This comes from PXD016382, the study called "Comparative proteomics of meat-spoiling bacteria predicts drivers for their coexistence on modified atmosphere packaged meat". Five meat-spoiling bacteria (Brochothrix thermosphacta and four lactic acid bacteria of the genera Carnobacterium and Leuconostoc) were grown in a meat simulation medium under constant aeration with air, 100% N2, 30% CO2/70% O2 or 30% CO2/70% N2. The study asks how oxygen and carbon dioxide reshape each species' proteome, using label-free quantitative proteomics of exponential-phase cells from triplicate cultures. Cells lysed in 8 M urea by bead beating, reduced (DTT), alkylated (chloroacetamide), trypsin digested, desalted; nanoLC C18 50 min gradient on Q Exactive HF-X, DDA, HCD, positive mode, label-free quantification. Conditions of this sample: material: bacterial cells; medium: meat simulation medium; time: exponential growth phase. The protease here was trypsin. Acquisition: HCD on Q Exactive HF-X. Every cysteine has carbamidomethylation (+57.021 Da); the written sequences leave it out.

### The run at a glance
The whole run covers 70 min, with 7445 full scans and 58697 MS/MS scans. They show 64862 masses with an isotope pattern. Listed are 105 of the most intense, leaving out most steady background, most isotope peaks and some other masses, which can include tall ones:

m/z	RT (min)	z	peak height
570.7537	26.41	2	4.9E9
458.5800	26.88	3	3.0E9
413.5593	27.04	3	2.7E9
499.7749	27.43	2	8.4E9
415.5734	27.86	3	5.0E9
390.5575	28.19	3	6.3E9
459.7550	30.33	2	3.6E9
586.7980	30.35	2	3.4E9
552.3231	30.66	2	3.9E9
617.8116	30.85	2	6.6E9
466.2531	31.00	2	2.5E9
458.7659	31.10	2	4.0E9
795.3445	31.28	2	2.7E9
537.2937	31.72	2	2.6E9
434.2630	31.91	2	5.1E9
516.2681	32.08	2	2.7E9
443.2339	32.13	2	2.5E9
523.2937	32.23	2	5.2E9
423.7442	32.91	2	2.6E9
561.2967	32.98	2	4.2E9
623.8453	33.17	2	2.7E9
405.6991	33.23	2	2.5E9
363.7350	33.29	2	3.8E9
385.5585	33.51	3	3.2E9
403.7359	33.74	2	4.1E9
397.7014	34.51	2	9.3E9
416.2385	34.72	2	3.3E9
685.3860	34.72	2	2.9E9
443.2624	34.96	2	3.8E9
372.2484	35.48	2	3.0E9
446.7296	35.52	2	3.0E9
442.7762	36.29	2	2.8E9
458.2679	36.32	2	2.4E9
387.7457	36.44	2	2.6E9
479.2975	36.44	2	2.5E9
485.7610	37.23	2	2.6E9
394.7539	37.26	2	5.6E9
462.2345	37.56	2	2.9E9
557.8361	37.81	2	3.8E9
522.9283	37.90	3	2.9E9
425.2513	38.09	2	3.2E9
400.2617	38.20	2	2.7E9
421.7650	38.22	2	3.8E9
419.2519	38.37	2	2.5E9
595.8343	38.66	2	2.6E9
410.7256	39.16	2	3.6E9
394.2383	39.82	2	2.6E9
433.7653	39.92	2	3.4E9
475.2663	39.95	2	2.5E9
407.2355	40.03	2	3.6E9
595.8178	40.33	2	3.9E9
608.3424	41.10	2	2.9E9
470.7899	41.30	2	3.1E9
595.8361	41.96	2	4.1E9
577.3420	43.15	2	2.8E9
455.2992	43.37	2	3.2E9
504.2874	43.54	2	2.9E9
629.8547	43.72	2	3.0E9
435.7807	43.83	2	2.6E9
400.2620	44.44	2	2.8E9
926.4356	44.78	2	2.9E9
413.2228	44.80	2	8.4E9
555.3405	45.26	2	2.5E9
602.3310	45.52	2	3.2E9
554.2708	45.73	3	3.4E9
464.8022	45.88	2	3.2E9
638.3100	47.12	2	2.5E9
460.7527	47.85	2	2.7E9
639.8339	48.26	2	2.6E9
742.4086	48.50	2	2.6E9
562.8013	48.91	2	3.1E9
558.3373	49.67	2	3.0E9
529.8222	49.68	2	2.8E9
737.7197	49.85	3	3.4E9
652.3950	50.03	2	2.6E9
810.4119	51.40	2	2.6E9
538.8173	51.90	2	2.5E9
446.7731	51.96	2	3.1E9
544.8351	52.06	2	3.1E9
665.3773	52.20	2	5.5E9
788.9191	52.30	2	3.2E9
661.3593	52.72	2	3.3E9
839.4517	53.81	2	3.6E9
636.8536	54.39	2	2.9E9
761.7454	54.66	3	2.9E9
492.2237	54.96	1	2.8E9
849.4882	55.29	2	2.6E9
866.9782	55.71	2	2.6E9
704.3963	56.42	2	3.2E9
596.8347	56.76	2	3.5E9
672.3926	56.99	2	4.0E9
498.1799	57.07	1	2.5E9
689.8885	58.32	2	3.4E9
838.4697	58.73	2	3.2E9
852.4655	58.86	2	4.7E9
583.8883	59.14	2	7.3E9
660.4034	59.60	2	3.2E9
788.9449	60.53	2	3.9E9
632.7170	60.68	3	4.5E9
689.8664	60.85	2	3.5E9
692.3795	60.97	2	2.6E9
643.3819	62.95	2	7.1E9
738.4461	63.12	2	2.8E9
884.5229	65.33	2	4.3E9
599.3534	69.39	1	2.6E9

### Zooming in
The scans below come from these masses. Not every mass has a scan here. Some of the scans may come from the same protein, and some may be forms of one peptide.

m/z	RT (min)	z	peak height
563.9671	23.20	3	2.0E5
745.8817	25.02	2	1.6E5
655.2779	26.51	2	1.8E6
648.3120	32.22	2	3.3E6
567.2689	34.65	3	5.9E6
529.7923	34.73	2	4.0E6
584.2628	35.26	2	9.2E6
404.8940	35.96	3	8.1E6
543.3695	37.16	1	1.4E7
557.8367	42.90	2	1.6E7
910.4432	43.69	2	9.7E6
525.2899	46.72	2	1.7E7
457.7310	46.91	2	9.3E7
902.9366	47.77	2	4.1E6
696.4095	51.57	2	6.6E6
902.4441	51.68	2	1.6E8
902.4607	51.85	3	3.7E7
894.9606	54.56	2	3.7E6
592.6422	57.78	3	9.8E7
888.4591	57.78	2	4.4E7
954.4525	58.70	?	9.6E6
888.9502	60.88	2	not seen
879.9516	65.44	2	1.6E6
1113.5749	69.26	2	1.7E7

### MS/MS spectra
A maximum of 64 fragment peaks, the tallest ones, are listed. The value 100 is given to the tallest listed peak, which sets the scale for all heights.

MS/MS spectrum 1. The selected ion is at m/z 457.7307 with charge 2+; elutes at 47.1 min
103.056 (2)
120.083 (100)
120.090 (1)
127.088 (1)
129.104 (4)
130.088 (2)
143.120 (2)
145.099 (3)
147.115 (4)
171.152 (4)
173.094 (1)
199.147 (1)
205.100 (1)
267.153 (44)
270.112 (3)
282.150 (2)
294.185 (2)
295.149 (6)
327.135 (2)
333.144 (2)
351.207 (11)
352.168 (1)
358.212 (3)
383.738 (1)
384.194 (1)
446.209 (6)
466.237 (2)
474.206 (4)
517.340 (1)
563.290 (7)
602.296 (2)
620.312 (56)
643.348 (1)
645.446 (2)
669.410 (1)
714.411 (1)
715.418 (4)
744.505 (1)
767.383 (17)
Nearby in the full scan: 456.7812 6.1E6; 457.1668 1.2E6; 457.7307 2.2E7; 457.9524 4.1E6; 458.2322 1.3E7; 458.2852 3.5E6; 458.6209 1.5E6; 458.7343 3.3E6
Labelled peaks: 147.115 y1 +K; 294.185 y2 +F; 351.207 y3 +G; 466.237 y4 +D; 563.290 y5 +P; 282.150 y5^2; 620.312 y6 +G; 767.383 y7 +F; 384.194 y7^2; 295.149 b2 +FF; 352.168 b3 +G; 129.104 y1-H2O; 130.088 y1-NH3; 602.296 y6-H2O; 267.153 a2; 205.100 internal FG; 270.112 internal GPD; 327.135 internal GPDG; 120.083 immonium F
Candidate: FFGPDGFK
Chance of being right: 99%
From: Phosphoglucosamine mutase (glmM, A0A1D2JTH2)

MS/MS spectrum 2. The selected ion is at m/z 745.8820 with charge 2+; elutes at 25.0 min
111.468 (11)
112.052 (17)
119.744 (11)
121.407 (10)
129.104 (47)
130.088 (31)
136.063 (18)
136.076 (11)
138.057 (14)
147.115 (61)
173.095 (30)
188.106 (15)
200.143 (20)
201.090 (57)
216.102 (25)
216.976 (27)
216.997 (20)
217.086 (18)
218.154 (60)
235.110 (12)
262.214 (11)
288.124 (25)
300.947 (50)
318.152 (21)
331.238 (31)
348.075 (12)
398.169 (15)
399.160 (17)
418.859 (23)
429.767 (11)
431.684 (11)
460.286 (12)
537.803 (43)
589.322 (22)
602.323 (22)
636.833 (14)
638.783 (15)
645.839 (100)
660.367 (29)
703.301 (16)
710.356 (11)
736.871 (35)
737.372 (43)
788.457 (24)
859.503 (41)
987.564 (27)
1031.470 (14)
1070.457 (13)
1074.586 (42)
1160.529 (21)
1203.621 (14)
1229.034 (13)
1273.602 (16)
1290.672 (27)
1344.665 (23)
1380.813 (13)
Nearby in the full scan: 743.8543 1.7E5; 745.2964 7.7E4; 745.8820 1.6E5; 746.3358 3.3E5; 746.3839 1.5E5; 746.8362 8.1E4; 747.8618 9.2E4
Labelled peaks: 147.115 y1 +K; 218.154 y2 +A; 331.238 y3 +L; 460.286 y4 +E; 589.322 y5 +E; 660.367 y6 +A; 788.457 y7 +K; 859.503 y8 +A; 987.564 y9 +Q; 1074.586 y10 +S; 537.803 y10^2; 1203.621 y11 +E; 602.323 y11^2; 1290.672 y12 +S; 645.839 y12^2; 710.356 y13^2 +E; 201.090 b2 +AE; 288.124 b3 +S; 703.301 b7; 1031.470 b10 +KAE; 1160.529 b11 +E; 1273.602 b12 +L; 1344.665 b13 +A; 129.104 y1-H2O; 130.088 y1-NH3; 200.143 y2-H2O; 636.833 y12-H2O^2; 399.160 b4-H2O; 173.095 a2; 736.871 precursor-H2O^2; 737.372 precursor-NH3^2; 188.106 internal SQ-CO; 216.102 internal SQ; 217.086 internal ES
Candidate: AESESQAKAEELAK
Chance of being right: 99%
From: Peptidoglycan-binding protein LysM (BTBSAS_110091, A0A1D2LUV8)

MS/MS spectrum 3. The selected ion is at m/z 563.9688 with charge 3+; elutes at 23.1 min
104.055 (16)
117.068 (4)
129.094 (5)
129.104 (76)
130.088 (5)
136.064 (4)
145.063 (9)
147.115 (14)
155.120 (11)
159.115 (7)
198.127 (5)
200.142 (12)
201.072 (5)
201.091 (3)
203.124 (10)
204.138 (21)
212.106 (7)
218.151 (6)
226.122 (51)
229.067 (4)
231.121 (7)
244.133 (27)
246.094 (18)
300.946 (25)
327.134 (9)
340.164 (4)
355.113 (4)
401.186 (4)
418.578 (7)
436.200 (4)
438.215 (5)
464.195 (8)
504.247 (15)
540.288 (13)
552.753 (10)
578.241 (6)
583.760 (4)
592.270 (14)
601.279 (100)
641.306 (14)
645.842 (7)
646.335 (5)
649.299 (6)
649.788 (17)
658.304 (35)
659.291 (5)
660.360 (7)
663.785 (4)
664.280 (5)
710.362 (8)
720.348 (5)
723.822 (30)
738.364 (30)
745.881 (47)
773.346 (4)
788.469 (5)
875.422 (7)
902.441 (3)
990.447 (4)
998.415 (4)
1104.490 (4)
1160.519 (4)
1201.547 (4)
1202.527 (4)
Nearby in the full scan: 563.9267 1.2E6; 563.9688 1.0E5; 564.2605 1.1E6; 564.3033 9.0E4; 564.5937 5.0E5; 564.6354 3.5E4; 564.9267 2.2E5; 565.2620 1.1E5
Against scan 2, this peptide measures about 199.14 Da heavier. Recurring here: scan 2's y1, y2, y6, y7, y12^2 and y13^2. Moved by the same mass: scan 2's b7 to 902.441 (b9 here).
Labelled peaks: 147.115 y1 +K; 218.151 y2 +A; 660.360 y6; 788.469 y7 +K; 645.842 y12^2; 710.362 y13^2 +E; 745.881 y14^2 +A; 540.288 y15^3 +K; 200.142 b2 +AK; 244.133 b5^2 +AES; 902.441 b9; 129.104 y1-H2O; 130.088 y1-NH3
Candidate: AKAESESQAKAEELAK
Chance of being right: 90%
From: Peptidoglycan-binding protein LysM (BTBSAS_110091, A0A1D2LUV8)
Likely also present: GSVMNPNDHPHGGGEGK, charge 3, m/z 563.93; its peaks: 145.063 b2; 204.138 y2; 504.247 y6; 641.306 y7; 738.364 y8; 875.422 y9; 990.447 y10; 1104.490 y11; 1201.547 y12

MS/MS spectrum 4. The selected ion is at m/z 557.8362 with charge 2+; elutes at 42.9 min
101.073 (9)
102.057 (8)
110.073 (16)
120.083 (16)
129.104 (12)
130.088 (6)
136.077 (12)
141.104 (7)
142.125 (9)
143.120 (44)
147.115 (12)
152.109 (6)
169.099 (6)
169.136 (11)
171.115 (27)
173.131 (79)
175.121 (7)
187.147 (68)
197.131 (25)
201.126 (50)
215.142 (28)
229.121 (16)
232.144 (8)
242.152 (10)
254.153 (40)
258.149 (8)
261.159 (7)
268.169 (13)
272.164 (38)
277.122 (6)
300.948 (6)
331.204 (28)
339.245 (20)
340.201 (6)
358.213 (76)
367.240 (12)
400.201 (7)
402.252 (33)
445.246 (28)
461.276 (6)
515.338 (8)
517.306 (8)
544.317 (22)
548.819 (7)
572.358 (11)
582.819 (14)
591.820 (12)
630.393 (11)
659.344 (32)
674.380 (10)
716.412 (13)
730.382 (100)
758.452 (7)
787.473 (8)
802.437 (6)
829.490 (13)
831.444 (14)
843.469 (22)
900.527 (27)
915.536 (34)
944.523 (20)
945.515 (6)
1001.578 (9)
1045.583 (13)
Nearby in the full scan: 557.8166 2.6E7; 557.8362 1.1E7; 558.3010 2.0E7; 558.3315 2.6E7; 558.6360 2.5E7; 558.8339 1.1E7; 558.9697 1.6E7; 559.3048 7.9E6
Labelled peaks: 147.115 y1 +K; 517.306 y4 +EQL; 630.393 y5 +I; 758.452 y6 +Q; 829.490 y7 +A; 900.527 y8 +A; 1001.578 y9 +T; 215.142 b2 +LT; 129.104 y1-H2O; 130.088 y1-NH3; 197.131 b2-H2O; 268.169 b3-H2O; 187.147 a2; 101.073 immonium Q; 102.057 immonium E
Candidate: LTAAQIEQLK
Chance of being right: 99%
From: 3-hydroxy-3-methylglutaryl coenzyme A reductase (CNY62_01725, A0A1D2LTJ4)
Likely also present: GLTIADVSPGGK, charge 2, m/z 557.82; its peaks: 171.115 b2; 261.159 y3; 272.164 b3; 358.213 y4; 445.246 y5; 544.317 y6; 659.344 y7; 730.382 y8; 843.469 y9; 944.523 y10

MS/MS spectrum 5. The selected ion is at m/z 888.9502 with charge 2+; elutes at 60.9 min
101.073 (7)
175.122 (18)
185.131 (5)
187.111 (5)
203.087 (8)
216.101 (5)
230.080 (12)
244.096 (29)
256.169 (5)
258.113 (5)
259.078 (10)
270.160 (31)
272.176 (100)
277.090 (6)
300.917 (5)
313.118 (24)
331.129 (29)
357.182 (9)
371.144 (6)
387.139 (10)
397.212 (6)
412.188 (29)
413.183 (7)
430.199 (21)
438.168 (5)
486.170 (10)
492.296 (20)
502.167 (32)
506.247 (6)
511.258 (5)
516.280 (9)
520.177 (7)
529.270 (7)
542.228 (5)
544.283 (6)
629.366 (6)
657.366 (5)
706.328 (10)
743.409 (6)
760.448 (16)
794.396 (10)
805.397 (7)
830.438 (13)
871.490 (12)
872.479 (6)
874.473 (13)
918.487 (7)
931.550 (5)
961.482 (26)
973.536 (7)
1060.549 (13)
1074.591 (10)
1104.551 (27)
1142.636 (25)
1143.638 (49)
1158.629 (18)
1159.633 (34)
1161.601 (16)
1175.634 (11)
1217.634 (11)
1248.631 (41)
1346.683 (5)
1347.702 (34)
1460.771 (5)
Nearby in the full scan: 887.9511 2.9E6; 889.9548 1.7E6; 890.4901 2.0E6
Labelled peaks: 175.122 y1 +R; 516.280 y4 +GFH; 629.366 y5 +L; 743.409 y6 +N; 830.438 y7 +S; 961.482 y8 +M; 1060.549 y9 +V; 1161.601 y10 +T; 1248.631 y11 +S; 1347.702 y12 +V; 230.080 b2 +N[+0.9840]N; 331.129 b3 +T; 430.199 b4 +V; 529.270 b5 +V; 313.118 b3-H2O; 412.188 b4-H2O; 511.258 b5-H2O
Candidate: N[+0.9840]NTVVSTVMSNLGFHR
Chance of being right: 65%
Could also be: NN[+0.9840]TVVSTVMSNLGFHR 35%
Too few site-determining ions to place the modification firmly.
From: Phosphoglucosamine mutase (glmM, A0A1D2JTH2)

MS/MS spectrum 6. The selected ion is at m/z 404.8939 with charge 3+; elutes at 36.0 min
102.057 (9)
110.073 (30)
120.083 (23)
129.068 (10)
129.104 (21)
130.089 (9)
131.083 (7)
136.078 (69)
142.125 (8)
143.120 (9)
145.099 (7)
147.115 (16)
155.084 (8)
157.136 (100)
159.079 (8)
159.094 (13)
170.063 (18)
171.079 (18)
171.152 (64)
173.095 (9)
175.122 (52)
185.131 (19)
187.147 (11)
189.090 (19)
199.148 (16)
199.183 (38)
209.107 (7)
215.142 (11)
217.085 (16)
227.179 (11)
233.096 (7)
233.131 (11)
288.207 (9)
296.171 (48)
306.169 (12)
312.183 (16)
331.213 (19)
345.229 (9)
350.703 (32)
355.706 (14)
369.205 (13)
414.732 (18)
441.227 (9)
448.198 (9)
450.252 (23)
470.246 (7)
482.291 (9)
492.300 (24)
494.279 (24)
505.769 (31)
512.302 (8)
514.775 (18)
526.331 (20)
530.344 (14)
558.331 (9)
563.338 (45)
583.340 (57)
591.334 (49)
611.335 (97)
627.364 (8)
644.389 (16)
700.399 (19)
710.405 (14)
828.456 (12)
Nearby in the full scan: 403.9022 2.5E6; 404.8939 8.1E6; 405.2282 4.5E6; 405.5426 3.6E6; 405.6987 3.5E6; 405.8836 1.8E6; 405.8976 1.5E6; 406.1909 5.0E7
Labelled peaks: 175.122 y1 +R; 345.229 y3 +AV; 492.300 y4 +F; 563.338 y5 +A; 700.399 y6 +H; 350.703 y6^2; 828.456 y8 +GA; 414.732 y8^2; 450.252 y9^2 +A; 514.775 y10^2 +E; 185.131 b2 +AI; 470.246 b10^2; 505.769 y10-H2O^2; 157.136 a2; 102.057 immonium E; 110.073 immonium H; 120.083 immonium F
Candidate: AIEAGAHAFAVR
Chance of being right: 99%
From: 3-hydroxy-3-methylglutaryl coenzyme A reductase (CNY62_01725, A0A1D2LTJ4)

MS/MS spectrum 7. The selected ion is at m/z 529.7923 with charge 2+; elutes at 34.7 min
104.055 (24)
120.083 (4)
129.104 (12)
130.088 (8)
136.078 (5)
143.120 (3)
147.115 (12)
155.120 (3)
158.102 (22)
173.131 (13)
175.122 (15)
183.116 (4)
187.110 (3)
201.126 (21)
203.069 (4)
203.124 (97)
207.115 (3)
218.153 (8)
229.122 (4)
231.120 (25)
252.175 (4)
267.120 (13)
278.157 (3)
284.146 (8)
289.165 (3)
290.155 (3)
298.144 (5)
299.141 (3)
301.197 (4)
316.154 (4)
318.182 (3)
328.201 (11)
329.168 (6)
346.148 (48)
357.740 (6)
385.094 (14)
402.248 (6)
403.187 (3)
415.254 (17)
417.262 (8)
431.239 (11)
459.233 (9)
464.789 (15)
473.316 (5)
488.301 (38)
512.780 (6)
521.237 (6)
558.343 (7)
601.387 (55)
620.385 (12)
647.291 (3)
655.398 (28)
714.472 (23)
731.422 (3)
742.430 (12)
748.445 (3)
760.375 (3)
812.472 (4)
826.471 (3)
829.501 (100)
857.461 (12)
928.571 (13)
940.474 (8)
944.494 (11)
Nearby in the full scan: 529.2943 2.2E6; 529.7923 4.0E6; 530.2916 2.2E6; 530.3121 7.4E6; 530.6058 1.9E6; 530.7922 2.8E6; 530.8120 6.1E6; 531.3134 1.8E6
Labelled peaks: 175.122 y1 +R; 289.165 y2 +N; 402.248 y3 +L; 558.343 y5 +GV; 655.398 y6 +P; 328.201 y6^2; 742.430 y7 +S; 857.461 y8 +D; 944.494 y9 +S; 201.126 b2 +LS; 316.154 b3 +D; 403.187 b4 +S; 183.116 b2-H2O; 298.144 b3-H2O; 173.131 a2
Candidate: LSDSPGVLNR with an M+1 precursor
Chance of being right: 99%
From: Acetolactate synthase small subunit (ilvN, A0A1D2L387)

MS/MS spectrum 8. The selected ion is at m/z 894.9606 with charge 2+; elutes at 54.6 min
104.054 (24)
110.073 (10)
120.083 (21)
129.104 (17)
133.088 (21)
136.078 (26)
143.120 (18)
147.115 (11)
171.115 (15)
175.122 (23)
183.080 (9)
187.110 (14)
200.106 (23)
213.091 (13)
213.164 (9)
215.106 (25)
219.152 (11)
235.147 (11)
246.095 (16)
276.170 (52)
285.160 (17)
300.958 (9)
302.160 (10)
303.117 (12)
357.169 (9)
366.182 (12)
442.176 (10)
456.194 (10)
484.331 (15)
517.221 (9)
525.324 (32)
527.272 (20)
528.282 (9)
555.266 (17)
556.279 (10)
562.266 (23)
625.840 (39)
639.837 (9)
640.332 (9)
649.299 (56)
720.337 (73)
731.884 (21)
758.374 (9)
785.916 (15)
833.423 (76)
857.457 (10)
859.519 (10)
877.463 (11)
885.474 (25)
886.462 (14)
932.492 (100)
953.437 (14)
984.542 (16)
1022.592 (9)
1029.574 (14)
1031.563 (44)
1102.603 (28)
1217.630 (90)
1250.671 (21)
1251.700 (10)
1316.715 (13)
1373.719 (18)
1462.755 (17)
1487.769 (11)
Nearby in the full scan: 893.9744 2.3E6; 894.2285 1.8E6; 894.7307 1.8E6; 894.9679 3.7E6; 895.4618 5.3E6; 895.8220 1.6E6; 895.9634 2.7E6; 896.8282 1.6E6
Labelled peaks: 175.122 y1 +R; 276.170 y2 +T; 562.266 y5 +GND; 649.299 y6 +S; 720.337 y7 +A; 833.423 y8 +L; 932.492 y9 +V; 1031.563 y10 +V; 1102.603 y11 +A; 1217.630 y12 +D; 1373.719 y14 +GV; 1487.769 y15 +N; 171.115 b2 +GI; 302.160 b3 +M; 456.194 b5-NH3; 555.266 b6-NH3; 143.120 a2; 187.110 internal VD-CO; 213.164 internal VL; 215.106 internal VD; 246.095 internal MN; 303.117 internal MNG; 104.054 immonium M
Candidate: GIMNGVDAVVLASGNDTR
Chance of being right: 99%
From: 3-hydroxy-3-methylglutaryl coenzyme A reductase (CNY62_01725, A0A1D2LTJ4)

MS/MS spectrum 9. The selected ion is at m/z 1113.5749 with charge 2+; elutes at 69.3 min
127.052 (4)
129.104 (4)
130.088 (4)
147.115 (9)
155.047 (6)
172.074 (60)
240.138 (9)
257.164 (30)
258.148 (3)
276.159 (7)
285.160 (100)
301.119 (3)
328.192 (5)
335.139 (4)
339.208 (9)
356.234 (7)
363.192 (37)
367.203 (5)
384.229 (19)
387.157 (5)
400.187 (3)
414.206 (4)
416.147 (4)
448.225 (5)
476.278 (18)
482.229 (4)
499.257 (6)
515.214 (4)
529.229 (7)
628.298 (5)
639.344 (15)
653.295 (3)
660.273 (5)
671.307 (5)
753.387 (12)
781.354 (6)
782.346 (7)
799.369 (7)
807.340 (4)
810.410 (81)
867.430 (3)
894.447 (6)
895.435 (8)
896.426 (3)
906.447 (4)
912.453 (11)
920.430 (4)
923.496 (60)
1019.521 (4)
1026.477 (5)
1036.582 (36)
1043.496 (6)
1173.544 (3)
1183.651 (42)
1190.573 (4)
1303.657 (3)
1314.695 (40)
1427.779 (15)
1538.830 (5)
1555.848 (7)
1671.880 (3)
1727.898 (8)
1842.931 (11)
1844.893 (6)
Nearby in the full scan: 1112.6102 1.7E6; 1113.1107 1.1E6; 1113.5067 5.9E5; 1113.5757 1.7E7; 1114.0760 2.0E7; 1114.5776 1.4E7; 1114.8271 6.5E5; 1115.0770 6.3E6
Labelled peaks: 147.115 y1 +K; 276.159 y2 +E; 363.192 y3 +S; 476.278 y4 +L; 639.344 y5 +Y; 753.387 y6 +N; 810.410 y7 +G; 923.496 y8 +I; 1036.582 y9 +I; 1183.651 y10 +F; 1314.695 y11 +M; 1427.779 y12 +L; 1555.848 y13 +Q; 1727.898 y15 +GD; 1842.931 y16 +D; 172.074 b2 +GN; 285.160 b3 +I; 384.229 b4 +V; 499.257 b5 +D; 671.307 b7 +GD; 799.369 b8 +Q; 912.453 b9 +L; 1043.496 b10 +M; 1190.573 b11 +F; 1303.657 b12 +I; 129.104 y1-H2O; 130.088 y1-NH3; 258.148 y2-H2O; 1019.521 y18-NH3^2; 155.047 b2-NH3; 367.203 b4-NH3; 482.229 b5-NH3; 653.295 b7-H2O; 781.354 b8-H2O; 782.346 b8-NH3; 894.447 b9-H2O; 895.435 b9-NH3; 1026.477 b10-NH3; 1173.544 b11-NH3; 257.164 a3; 356.234 a4; 301.119 internal GDQ; 328.192 internal IVD; 335.139 internal GNY; 387.157 internal VDGD; 414.206 internal GDQL; 416.147 internal DGDQ; 448.225 internal IGNY
Candidate: GNIVDGDQLMFIIGNYLSEK
Chance of being right: 99%
From: Phosphoglucosamine mutase (glmM, A0A1D2JTH2)

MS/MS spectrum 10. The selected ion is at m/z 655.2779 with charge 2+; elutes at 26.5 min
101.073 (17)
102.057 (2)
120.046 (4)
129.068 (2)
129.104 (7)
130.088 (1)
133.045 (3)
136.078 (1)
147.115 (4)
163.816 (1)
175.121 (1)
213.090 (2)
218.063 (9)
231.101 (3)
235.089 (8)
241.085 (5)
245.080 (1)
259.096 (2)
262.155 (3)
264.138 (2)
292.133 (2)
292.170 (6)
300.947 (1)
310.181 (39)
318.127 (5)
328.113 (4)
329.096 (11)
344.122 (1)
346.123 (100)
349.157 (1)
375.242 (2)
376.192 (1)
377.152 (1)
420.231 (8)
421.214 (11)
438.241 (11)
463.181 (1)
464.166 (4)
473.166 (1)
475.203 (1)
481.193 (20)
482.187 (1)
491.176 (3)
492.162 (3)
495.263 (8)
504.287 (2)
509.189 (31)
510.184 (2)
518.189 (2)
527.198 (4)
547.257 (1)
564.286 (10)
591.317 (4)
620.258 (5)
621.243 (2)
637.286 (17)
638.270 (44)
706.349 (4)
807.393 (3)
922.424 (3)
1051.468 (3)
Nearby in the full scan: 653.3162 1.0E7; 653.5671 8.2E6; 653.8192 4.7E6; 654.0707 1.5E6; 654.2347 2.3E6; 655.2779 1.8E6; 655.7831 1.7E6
Labelled peaks: 175.121 y1 +R; 262.155 y2 +S; 375.242 y3 +I; 504.287 y4 +E; 591.317 y5 +S; 706.349 y6 +D; 807.393 y7 +T; 922.424 y8 +D; 1051.468 y9 +E; 259.096 b2 +EE; 241.085 b2-H2O; 102.057 a1; 231.101 a2
Candidate: EEEDTDSEISR
Chance of being right: 90%
From: Peptidoglycan-binding protein LysM (BTBSAS_110091, A0A1D2LUV8)

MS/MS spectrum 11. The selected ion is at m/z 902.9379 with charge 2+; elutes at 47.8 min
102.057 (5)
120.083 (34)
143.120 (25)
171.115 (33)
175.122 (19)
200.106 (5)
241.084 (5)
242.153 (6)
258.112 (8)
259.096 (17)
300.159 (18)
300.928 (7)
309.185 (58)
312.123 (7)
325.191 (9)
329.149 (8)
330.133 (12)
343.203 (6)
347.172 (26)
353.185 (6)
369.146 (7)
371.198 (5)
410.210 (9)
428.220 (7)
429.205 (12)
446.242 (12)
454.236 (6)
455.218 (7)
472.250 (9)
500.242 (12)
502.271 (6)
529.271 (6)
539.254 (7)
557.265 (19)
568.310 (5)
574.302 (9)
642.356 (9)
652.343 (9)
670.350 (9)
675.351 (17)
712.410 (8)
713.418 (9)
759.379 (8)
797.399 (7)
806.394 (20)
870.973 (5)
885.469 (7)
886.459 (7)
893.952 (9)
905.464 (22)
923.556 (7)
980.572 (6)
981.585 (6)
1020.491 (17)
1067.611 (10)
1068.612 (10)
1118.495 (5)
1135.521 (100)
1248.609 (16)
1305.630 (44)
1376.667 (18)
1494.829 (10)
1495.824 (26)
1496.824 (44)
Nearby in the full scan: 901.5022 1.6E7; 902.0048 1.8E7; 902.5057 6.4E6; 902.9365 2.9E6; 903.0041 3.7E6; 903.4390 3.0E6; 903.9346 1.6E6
Labelled peaks: 175.122 y1 +R; 347.172 y3 +GD; 446.242 y4 +V; 574.302 y5 +Q; 675.351 y6 +T; 806.394 y7 +M; 905.464 y8 +V; 1020.491 y9 +D; 1135.521 y10 +N[+0.9840]; 1248.609 y11 +I; 1305.630 y12 +G; 1376.667 y13 +A; 171.115 b2 +GL; 300.159 b3 +E; 429.205 b4 +E; 500.242 b5 +A; 557.265 b6 +G; 670.350 b7 +I; 1118.495 y10-NH3; 539.254 b6-H2O; 652.343 b7-H2O; 143.120 a2; 472.250 a5; 529.271 a6; 642.356 a7; 241.084 internal EE-H2O; 242.153 internal AGI; 258.112 internal EAG; 259.096 internal EE; 312.123 internal EEA-H2O; 330.133 internal EEA; 371.198 internal EAGI; 102.057 immonium E
Candidate: GLEEAGIN[+0.9840]DVMTQVGDR
Chance of being right: 99%
From: Phosphoglucosamine mutase (glmM, A0A1D2JTH2)

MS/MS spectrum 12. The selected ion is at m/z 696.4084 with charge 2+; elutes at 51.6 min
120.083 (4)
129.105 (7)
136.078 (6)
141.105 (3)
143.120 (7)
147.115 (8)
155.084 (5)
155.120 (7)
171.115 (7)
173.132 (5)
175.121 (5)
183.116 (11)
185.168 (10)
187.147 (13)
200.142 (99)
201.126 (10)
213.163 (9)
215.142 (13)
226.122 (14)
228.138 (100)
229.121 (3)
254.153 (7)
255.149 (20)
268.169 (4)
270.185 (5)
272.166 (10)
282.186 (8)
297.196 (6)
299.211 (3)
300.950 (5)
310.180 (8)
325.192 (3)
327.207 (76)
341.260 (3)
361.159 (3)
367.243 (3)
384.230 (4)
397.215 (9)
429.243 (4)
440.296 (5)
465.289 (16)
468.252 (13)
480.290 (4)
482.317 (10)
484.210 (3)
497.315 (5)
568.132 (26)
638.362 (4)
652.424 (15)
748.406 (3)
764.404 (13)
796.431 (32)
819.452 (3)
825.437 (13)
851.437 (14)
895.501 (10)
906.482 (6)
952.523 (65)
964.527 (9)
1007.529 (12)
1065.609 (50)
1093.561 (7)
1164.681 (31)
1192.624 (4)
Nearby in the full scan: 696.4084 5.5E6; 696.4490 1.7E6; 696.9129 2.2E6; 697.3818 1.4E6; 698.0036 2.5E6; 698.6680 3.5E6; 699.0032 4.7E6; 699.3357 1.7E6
Labelled peaks: 147.115 y1 +K; 310.180 y2 +Y; 397.215 y3 +S; 468.252 y4 +A; 638.362 y6 +GI; 796.431 y8 +TG; 895.501 y9 +V; 952.523 y10 +G; 1065.609 y11 +L; 1164.681 y12 +V; 228.138 b2 +NI; 327.207 b3 +V; 440.296 b4 +L; 497.315 b5 +G; 129.105 y1-H2O; 480.290 b5-NH3; 200.142 a2; 299.211 a3; 173.132 internal VT-CO; 183.116 internal VT-H2O; 185.168 internal IV-CO; 201.126 internal VT; 213.163 internal IV; 270.185 internal VLG; 136.078 immonium Y
Candidate: NIVLGVTGGIASYK
Chance of being right: 99%
From: Coenzyme A biosynthesis bifunctional protein CoaBC (coaBC, A0A2X0R907)
Likely also present: GITITSAATTAAWK, charge 2, m/z 696.39; its peaks: 171.115 b2; 272.166 b3; 748.406 y7; 819.452 y8; 906.482 y9; 1007.529 y10

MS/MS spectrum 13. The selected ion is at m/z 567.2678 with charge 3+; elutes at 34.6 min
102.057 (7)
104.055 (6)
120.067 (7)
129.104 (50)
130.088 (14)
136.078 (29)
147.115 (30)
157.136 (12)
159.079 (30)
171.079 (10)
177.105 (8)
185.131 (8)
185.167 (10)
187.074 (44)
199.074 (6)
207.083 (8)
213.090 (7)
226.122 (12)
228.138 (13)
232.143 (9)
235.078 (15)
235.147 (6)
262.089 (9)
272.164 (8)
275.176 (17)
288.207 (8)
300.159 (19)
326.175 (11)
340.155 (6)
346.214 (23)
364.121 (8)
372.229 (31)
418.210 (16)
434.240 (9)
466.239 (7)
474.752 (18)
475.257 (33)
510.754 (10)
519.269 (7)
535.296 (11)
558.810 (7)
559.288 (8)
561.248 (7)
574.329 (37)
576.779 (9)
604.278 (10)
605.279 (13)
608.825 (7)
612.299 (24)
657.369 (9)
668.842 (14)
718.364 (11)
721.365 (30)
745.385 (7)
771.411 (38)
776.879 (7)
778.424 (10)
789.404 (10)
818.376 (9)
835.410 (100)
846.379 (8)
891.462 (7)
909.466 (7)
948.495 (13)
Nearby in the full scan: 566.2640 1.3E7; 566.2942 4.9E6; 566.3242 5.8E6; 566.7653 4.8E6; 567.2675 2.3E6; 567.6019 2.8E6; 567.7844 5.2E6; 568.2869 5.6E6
Labelled peaks: 147.115 y1 +K; 275.176 y2 +Q; 372.229 y3 +P; 535.296 y4 +Y; 778.424 y6 +DK; 909.466 y7 +M; 519.269 y8^2 +Q; 576.779 y9^2 +D; 612.299 y10^2 +A; 668.842 y11^2 +L; 776.879 y13^2 +SE; 235.078 b2 +M[+15.9949]S; 364.121 b3 +E; 129.104 y1-H2O; 130.088 y1-NH3; 510.754 y8-NH3^2; 171.079 b2-CH4SO; 207.083 a2; 102.057 immonium E; 104.055 immonium M; 136.078 immonium Y
Candidate: M[+15.9949]SELADQMDKYPQK
Chance of being right: 99%
From: Phosphoglucosamine mutase (glmM, A0A1D2JTH2)
Likely also present: DAINM[+15.9949]VEAGAK, charge 2, m/z 567.79; its peaks: 187.074 b2; 300.159 b3; 346.214 y4; 475.257 y5; 574.329 y6; 721.365 y7; 835.410 y8; 948.495 y9

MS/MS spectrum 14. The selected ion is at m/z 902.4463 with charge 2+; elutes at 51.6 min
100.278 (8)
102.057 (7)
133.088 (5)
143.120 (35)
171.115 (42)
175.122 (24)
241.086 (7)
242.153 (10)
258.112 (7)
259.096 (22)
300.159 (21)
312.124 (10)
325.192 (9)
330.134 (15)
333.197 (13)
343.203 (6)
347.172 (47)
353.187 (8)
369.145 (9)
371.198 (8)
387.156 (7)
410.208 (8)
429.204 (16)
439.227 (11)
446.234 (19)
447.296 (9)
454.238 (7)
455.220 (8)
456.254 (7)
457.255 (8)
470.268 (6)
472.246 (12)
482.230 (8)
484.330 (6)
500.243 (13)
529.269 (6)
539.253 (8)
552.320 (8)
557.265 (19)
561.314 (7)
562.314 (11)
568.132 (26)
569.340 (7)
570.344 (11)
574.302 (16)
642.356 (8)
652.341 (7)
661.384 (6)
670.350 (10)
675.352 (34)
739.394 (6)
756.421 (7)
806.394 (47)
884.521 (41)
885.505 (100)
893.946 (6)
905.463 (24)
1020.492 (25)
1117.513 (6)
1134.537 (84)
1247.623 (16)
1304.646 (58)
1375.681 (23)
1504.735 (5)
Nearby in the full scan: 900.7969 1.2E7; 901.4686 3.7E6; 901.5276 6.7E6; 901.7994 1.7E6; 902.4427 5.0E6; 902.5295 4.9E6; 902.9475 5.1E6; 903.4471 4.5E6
Compared with scan 11, this peptide measures about 0.98 Da lighter. Shared peaks include scan 11's b7, y1, y3, y5, y6, y7, y8 and y9. Shifted by that mass: that scan's y10 to 1134.537, y11 to 1247.623, y12 to 1304.646, y13 to 1375.681.
Labelled peaks: 175.122 y1 +R; 347.172 y3 +GD; 574.302 y5 +QV; 675.352 y6 +T; 806.394 y7 +M; 905.463 y8 +V; 1020.492 y9 +D; 1134.537 y10 +N; 1247.623 y11 +I; 1304.646 y12 +G; 1375.681 y13 +A; 1504.735 y14 +E; 171.115 b2 +GL; 300.159 b3 +E; 429.204 b4 +E; 500.243 b5 +A; 557.265 b6 +G; 670.350 b7 +I; 1117.513 y10-NH3; 482.230 b5-H2O; 539.253 b6-H2O; 652.341 b7-H2O; 143.120 a2; 472.246 a5; 529.269 a6; 642.356 a7; 241.086 internal EE-H2O; 242.153 internal AGI; 258.112 internal EAG; 259.096 internal EE; 312.124 internal EEA-H2O; 330.134 internal EEA; 371.198 internal EAGI; 387.156 internal EEAG; 102.057 immonium E
Candidate: GLEEAGINDVMTQVGDR
Chance of being right: 99%
From: Phosphoglucosamine mutase (glmM, A0A1D2JTH2)

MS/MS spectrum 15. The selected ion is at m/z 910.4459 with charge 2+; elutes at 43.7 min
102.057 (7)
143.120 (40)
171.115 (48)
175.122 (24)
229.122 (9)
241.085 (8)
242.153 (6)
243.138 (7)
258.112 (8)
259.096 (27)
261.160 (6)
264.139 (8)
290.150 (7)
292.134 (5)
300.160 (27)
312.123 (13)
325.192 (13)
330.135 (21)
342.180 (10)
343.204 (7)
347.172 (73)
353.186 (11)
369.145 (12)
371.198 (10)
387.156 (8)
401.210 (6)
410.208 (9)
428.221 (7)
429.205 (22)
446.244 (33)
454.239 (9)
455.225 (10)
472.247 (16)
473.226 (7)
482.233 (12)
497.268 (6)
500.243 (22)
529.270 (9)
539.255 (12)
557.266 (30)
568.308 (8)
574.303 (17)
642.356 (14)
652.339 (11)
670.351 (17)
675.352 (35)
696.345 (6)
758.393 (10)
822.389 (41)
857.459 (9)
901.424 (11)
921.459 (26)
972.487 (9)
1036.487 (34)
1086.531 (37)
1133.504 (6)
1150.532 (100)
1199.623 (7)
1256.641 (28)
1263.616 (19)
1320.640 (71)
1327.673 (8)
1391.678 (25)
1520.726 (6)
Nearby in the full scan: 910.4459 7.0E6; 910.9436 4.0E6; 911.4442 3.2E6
Relative to scan 14, the neutral mass is about 16.00 Da heavier. Shared peaks include scan 14's b4, b5, b6, b7, y1, y3, y5 and y6. Shifted by that mass: that scan's y7 to 822.389, y8 to 921.459, y9 to 1036.487, y10 to 1150.532, y11 to 1263.616.
Labelled peaks: 175.122 y1 +R; 290.150 y2 +D; 347.172 y3 +G; 446.244 y4 +V; 574.303 y5 +Q; 675.352 y6 +T; 822.389 y7 +M[+15.9949]; 921.459 y8 +V; 1036.487 y9 +D; 1150.532 y10 +N; 1263.616 y11 +I; 1320.640 y12 +G; 1391.678 y13 +A; 696.345 y13^2; 1520.726 y14 +E; 171.115 b2 +GL; 300.160 b3 +E; 429.205 b4 +E; 500.243 b5 +A; 557.266 b6 +G; 670.351 b7 +I; 758.393 y7-CH4SO; 857.459 y8-CH4SO; 972.487 y9-CH4SO; 1086.531 y10-CH4SO; 1133.504 y10-NH3; 1199.623 y11-CH4SO; 1256.641 y12-CH4SO; 1327.673 y13-CH4SO; 482.233 b5-H2O; 539.255 b6-H2O; 652.339 b7-H2O; 143.120 a2; 401.210 a4; 472.247 a5; 529.270 a6; 642.356 a7; 241.085 internal EE-H2O; 242.153 internal AGI; 243.138 internal LE; 258.112 internal EAG; 259.096 internal EE; 312.123 internal EEA-H2O; 330.135 internal EEA; 371.198 internal EAGI; 387.156 internal EEAG; 102.057 immonium E
Candidate: GLEEAGINDVM[+15.9949]TQVGDR
Chance of being right: 99%
From: Phosphoglucosamine mutase (glmM, A0A1D2JTH2)

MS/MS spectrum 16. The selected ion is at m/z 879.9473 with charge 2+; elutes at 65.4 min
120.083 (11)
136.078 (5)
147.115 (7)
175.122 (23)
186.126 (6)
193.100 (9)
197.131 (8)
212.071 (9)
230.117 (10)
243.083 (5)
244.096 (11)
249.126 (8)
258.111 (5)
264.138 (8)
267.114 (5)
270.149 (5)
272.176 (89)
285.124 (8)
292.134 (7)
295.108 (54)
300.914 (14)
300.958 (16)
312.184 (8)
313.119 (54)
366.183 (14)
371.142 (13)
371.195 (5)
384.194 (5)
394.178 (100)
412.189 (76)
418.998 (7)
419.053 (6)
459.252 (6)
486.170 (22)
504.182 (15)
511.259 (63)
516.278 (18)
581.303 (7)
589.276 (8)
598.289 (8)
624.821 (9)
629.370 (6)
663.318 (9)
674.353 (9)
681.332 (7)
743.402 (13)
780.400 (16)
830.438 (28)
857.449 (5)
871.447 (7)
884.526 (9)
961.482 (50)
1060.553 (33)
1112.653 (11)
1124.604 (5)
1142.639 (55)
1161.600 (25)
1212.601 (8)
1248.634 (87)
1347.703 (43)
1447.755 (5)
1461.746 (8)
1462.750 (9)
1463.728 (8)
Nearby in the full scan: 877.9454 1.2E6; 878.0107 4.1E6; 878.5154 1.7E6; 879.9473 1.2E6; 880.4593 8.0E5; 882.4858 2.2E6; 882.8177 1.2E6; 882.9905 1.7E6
Labelled peaks: 175.122 y1 +R; 312.184 y2 +H; 459.252 y3 +F; 516.278 y4 +G; 743.402 y6 +NL; 830.438 y7 +S; 961.482 y8 +M; 1060.553 y9 +V; 1161.600 y10 +T; 581.303 y10^2; 1248.634 y11 +S; 624.821 y11^2; 1347.703 y12 +V; 674.353 y12^2; 212.071 b2 +N[-17.0265]N; 313.119 b3 +T; 412.189 b4 +V; 511.259 b5 +V; 598.289 b6 +S; 295.108 b3-H2O; 394.178 b4-H2O; 681.332 b7-H2O; 780.400 b8-H2O; 285.124 a3; 384.194 a4; 120.083 immonium F
Candidate: N[-17.0265]NTVVSTVMSNLGFHR
Chance of being right: 35%
Could also be: NN[-17.0265]TVVSTVMSNLGFHR 35%; none of these 30%
Too few site-determining ions to place the modification firmly.
From: Phosphoglucosamine mutase (glmM, A0A1D2JTH2), if the peptide is right

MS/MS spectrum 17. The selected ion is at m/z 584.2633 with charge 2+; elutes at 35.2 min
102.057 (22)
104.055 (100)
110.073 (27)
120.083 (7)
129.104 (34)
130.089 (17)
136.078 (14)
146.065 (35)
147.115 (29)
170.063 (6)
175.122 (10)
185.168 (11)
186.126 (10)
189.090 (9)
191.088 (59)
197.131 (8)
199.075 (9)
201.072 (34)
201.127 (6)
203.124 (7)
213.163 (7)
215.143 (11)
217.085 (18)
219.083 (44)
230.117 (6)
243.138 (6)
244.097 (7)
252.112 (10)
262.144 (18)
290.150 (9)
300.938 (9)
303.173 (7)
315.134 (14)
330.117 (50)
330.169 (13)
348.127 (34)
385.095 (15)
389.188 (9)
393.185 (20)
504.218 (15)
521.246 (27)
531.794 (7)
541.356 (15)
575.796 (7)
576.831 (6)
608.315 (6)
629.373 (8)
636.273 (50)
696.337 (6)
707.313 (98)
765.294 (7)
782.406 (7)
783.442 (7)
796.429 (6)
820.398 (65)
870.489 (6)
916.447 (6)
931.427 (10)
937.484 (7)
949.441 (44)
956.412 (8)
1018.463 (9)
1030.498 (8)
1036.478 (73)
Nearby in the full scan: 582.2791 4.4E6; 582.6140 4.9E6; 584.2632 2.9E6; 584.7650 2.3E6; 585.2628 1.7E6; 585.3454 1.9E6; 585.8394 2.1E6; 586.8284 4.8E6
Labelled peaks: 147.115 y1 +K; 262.144 y2 +D; 393.185 y3 +M; 521.246 y4 +Q; 636.273 y5 +D; 707.313 y6 +A; 820.398 y7 +L; 949.441 y8 +E; 1036.478 y9 +S; 219.083 b2 +MS; 348.127 b3 +E; 129.104 y1-H2O; 130.089 y1-NH3; 504.218 y4-NH3; 931.427 y8-H2O; 1018.463 y9-H2O; 201.072 b2-H2O; 330.117 b3-H2O; 191.088 a2; 189.090 internal SE-CO; 199.075 internal SE-H2O; 215.143 internal EL-CO; 217.085 internal SE; 243.138 internal EL; 244.097 internal DQ; 315.134 internal ADQ; 330.169 internal SEL; 102.057 immonium E; 104.055 immonium M
Candidate: MSELADQMDK
Chance of being right: 99%
From: Phosphoglucosamine mutase (glmM, A0A1D2JTH2)

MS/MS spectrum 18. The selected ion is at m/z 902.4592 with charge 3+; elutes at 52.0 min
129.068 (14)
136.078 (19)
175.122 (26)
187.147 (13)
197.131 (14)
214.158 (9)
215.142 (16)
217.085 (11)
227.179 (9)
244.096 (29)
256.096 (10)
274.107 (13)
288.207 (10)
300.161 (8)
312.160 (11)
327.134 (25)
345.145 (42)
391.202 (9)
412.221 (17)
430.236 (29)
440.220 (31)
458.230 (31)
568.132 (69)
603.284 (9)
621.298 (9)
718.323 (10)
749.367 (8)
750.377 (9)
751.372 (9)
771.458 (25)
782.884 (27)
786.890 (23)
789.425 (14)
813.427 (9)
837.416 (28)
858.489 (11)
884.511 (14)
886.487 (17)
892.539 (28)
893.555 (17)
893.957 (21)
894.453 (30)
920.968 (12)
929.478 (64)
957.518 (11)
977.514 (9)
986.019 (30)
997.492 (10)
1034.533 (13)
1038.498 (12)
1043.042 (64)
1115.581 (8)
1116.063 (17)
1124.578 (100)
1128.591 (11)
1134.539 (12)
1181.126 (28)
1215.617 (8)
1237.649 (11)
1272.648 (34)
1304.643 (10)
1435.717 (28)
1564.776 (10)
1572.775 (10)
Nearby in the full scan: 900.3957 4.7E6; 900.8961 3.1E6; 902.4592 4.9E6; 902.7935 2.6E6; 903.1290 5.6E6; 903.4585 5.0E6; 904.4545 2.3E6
Labelled peaks: 175.122 y1 +R; 288.207 y2 +I; 771.458 y6; 886.487 y7 +D; 957.518 y8 +A; 1128.591 y10 +GN; 1215.617 y11 +S; 1272.648 y12 +G; 1435.717 y13 +Y; 1572.775 y14 +H; 786.890 y14^2; 837.416 y15^2 +T; 893.957 y16^2 +L; 929.478 y17^2 +A; 986.019 y18^2 +I; 1043.042 y19^2 +N; 1124.578 y20^2 +Y; 1181.126 y21^2 +L; 129.068 b2 +AG; 244.096 b3 +D; 345.145 b4 +T; 458.230 b5 +L; 621.298 b6 +Y; 920.968 y17-NH3^2; 977.514 y18-NH3^2; 1034.533 y19-NH3^2; 1116.063 y20-NH3^2; 327.134 b4-H2O; 440.220 b5-H2O; 603.284 b6-H2O; 1115.581 b11-H2O; 430.236 a5; 187.147 internal TL-CO; 197.131 internal TL-H2O; 215.142 internal TL; 217.085 internal DT; 227.179 internal LI; 256.096 internal GDT-H2O; 274.107 internal GDT; 391.202 internal LYN; 136.078 immonium Y; 894.453 y16^2 M+1
Candidate: AGDTLYNIALTHYGSGNADNQQLIR
Chance of being right: 99%
From: Peptidoglycan-binding protein LysM (BTBSAS_110091, A0A1D2LUV8)

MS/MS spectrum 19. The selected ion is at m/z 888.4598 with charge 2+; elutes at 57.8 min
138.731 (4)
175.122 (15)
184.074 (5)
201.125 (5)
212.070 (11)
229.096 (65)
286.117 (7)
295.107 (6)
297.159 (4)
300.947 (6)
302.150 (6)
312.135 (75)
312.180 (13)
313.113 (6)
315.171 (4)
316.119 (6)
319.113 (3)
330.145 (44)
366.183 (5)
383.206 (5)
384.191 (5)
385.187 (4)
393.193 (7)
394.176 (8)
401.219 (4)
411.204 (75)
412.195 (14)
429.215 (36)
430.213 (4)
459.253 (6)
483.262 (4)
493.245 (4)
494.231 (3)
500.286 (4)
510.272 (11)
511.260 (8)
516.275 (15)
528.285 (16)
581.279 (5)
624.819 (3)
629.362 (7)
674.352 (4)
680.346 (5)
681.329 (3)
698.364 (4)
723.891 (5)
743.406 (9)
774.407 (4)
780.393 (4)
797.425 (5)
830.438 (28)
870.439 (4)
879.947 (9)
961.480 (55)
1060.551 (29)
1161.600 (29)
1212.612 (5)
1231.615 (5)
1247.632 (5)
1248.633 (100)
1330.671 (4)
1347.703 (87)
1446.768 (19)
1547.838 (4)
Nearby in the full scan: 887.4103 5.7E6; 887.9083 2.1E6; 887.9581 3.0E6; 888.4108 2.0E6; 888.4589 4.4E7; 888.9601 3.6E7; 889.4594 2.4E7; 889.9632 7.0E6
Labelled peaks: 175.122 y1 +R; 312.180 y2 +H; 459.253 y3 +F; 516.275 y4 +G; 629.362 y5 +L; 743.406 y6 +N; 830.438 y7 +S; 961.480 y8 +M; 1060.551 y9 +V; 1161.600 y10 +T; 1248.633 y11 +S; 624.819 y11^2; 1347.703 y12 +V; 674.352 y12^2; 1446.768 y13 +V; 723.891 y13^2; 774.407 y14^2 +T; 229.096 b2 +NN; 330.145 b3 +T; 429.215 b4 +V; 528.285 b5 +V; 1231.615 y11-NH3; 1330.671 y12-NH3; 212.070 b2-NH3; 312.135 b3-H2O; 411.204 b4-H2O; 510.272 b5-H2O; 511.260 b5-NH3; 797.425 b8-H2O; 302.150 a3; 401.219 a4; 500.286 a5; 879.947 precursor-NH3^2; 201.125 internal TV; 297.159 internal NTV-H2O; 315.171 internal NTV
Candidate: NNTVVSTVMSNLGFHR
Chance of being right: 99%
From: Phosphoglucosamine mutase (glmM, A0A1D2JTH2)

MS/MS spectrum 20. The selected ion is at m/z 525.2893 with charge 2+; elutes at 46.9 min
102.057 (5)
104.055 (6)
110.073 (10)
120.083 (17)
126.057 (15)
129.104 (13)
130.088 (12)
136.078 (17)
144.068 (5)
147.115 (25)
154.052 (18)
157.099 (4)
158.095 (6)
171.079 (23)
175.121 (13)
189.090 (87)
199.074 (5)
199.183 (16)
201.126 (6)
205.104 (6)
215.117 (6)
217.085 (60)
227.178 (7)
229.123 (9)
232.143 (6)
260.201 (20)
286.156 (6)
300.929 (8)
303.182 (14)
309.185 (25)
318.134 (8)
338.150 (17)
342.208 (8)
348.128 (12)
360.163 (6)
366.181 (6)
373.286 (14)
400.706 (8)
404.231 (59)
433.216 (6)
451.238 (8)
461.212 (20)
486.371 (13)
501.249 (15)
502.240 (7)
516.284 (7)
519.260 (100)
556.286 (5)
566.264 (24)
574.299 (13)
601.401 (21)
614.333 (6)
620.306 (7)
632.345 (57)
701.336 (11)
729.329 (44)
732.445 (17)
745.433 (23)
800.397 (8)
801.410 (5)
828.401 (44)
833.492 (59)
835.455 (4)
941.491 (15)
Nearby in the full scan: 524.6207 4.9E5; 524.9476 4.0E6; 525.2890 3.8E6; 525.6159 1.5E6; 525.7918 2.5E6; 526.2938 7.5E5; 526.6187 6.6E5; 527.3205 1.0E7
Labelled peaks: 147.115 y1 +K; 260.201 y2 +I; 373.286 y3 +I; 486.371 y4 +I; 601.401 y5 +D; 732.445 y6 +M; 833.492 y7 +T; 217.085 b2 +SE; 318.134 b3 +T; 129.104 y1-H2O; 130.088 y1-NH3; 199.074 b2-H2O; 189.090 a2; 516.284 precursor-H2O^2; 342.208 internal DII; 348.128 internal TMD; 360.163 internal MDI; 461.212 internal TMDI; 102.057 immonium E; 104.055 immonium M
Candidate: SETMDIIIK
Chance of being right: 99%
From: Coenzyme A biosynthesis bifunctional protein CoaBC (coaBC, A0A2X0R907)

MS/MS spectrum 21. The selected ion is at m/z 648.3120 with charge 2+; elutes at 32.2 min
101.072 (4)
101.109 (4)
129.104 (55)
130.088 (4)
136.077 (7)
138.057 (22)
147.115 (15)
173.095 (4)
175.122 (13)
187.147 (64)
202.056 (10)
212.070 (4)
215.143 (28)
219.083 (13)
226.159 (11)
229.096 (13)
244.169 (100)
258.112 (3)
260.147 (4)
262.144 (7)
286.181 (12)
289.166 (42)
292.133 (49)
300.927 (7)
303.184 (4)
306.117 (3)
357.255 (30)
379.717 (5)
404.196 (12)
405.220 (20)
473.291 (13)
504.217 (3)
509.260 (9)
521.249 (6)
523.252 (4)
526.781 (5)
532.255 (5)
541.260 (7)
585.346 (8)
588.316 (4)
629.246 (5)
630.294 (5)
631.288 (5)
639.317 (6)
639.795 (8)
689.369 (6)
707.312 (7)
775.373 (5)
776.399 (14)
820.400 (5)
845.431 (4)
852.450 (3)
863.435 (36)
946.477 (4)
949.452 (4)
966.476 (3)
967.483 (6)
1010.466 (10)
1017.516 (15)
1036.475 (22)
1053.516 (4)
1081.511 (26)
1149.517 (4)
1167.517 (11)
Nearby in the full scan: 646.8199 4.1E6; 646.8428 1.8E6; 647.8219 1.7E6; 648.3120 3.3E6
Against scan 17, this peptide measures about 128.10 Da heavier. Shared peaks include scan 17's y1, y2, y4, y6, y7, y8 and y9.
Labelled peaks: 147.115 y1 +K; 262.144 y2 +D; 521.249 y4 +QM; 707.312 y6 +AD; 820.400 y7 +L; 949.452 y8 +E; 1036.475 y9 +S; 1167.517 y10 +M; 260.147 b2 +KM; 775.373 b7; 1149.517 b10 +QMD; 129.104 y1-H2O; 130.088 y1-NH3; 504.217 y4-NH3; 101.109 a1; 639.795 precursor-NH3^2; 101.072 immonium Q
Candidate: KMSELADQMDK
Chance of being right: 90%
From: Phosphoglucosamine mutase (glmM, A0A1D2JTH2)

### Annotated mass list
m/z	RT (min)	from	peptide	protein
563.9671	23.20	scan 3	AKAESESQAKAEELAK	Peptidoglycan-binding protein LysM (A0A1D2LUV8)
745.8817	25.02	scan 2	AESESQAKAEELAK	Peptidoglycan-binding protein LysM (A0A1D2LUV8)
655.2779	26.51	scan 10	EEEDTDSEISR	Peptidoglycan-binding protein LysM (A0A1D2LUV8)
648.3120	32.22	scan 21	KMSELADQMDK	glmM
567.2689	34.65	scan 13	M[+15.9949]SELADQMDKYPQK	glmM
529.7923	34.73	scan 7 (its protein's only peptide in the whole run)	LSDSPGVLNR with an M+1 precursor	ilvN (rests on one peptide)
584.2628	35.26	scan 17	MSELADQMDK	glmM
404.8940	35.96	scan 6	AIEAGAHAFAVR	3-hydroxy-3-methylglutaryl coenzyme A reductase (A0A1D2LTJ4)
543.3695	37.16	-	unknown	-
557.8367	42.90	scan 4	LTAAQIEQLK	3-hydroxy-3-methylglutaryl coenzyme A reductase (A0A1D2LTJ4)
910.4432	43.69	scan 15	GLEEAGINDVM[+15.9949]TQVGDR	glmM
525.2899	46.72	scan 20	SETMDIIIK	coaBC
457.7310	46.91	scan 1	FFGPDGFK	glmM
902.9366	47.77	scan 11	GLEEAGIN[+0.9840]DVMTQVGDR	glmM
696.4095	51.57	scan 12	NIVLGVTGGIASYK	coaBC
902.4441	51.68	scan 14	GLEEAGINDVMTQVGDR	glmM
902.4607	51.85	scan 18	AGDTLYNIALTHYGSGNADNQQLIR	Peptidoglycan-binding protein LysM (A0A1D2LUV8)
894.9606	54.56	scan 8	GIMNGVDAVVLASGNDTR	3-hydroxy-3-methylglutaryl coenzyme A reductase (A0A1D2LTJ4)
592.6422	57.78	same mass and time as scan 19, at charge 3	NNTVVSTVMSNLGFHR	glmM
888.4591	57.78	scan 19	NNTVVSTVMSNLGFHR	glmM
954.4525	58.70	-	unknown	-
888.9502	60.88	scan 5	N[+0.9840]NTVVSTVMSNLGFHR (site uncertain)	glmM
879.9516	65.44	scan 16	N[-17.0265]NTVVSTVMSNLGFHR (only a guess)	glmM, if the peptide is right
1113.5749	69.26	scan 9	GNIVDGDQLMFIIGNYLSEK	glmM

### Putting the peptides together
- Scans 1, 5, 9, 11, 13, 14, 15, 17, 19 and 21: 7 peptides of Phosphoglucosamine mutase (glmM, A0A1D2JTH2). These scans cover residues 113-120, 255-274, 279-311 and 360-374 of its 449 residues. Scan 16 may belong here too.
- Scans 2, 3, 10 and 18: 4 peptides of Peptidoglycan-binding protein LysM (BTBSAS_110091, A0A1D2LUV8). These scans cover residues 12-22, 138-153 and 188-212 of its 234 residues.
- Scans 4, 6 and 8: 3 peptides of 3-hydroxy-3-methylglutaryl coenzyme A reductase (CNY62_01725, A0A1D2LTJ4). These scans cover residues 22-31 and 263-292 of its 423 residues.
- Scans 12 and 20: 2 peptides of Coenzyme A biosynthesis bifunctional protein CoaBC (coaBC, A0A2X0R907). These scans cover residues 5-18 and 263-271 of its 401 residues.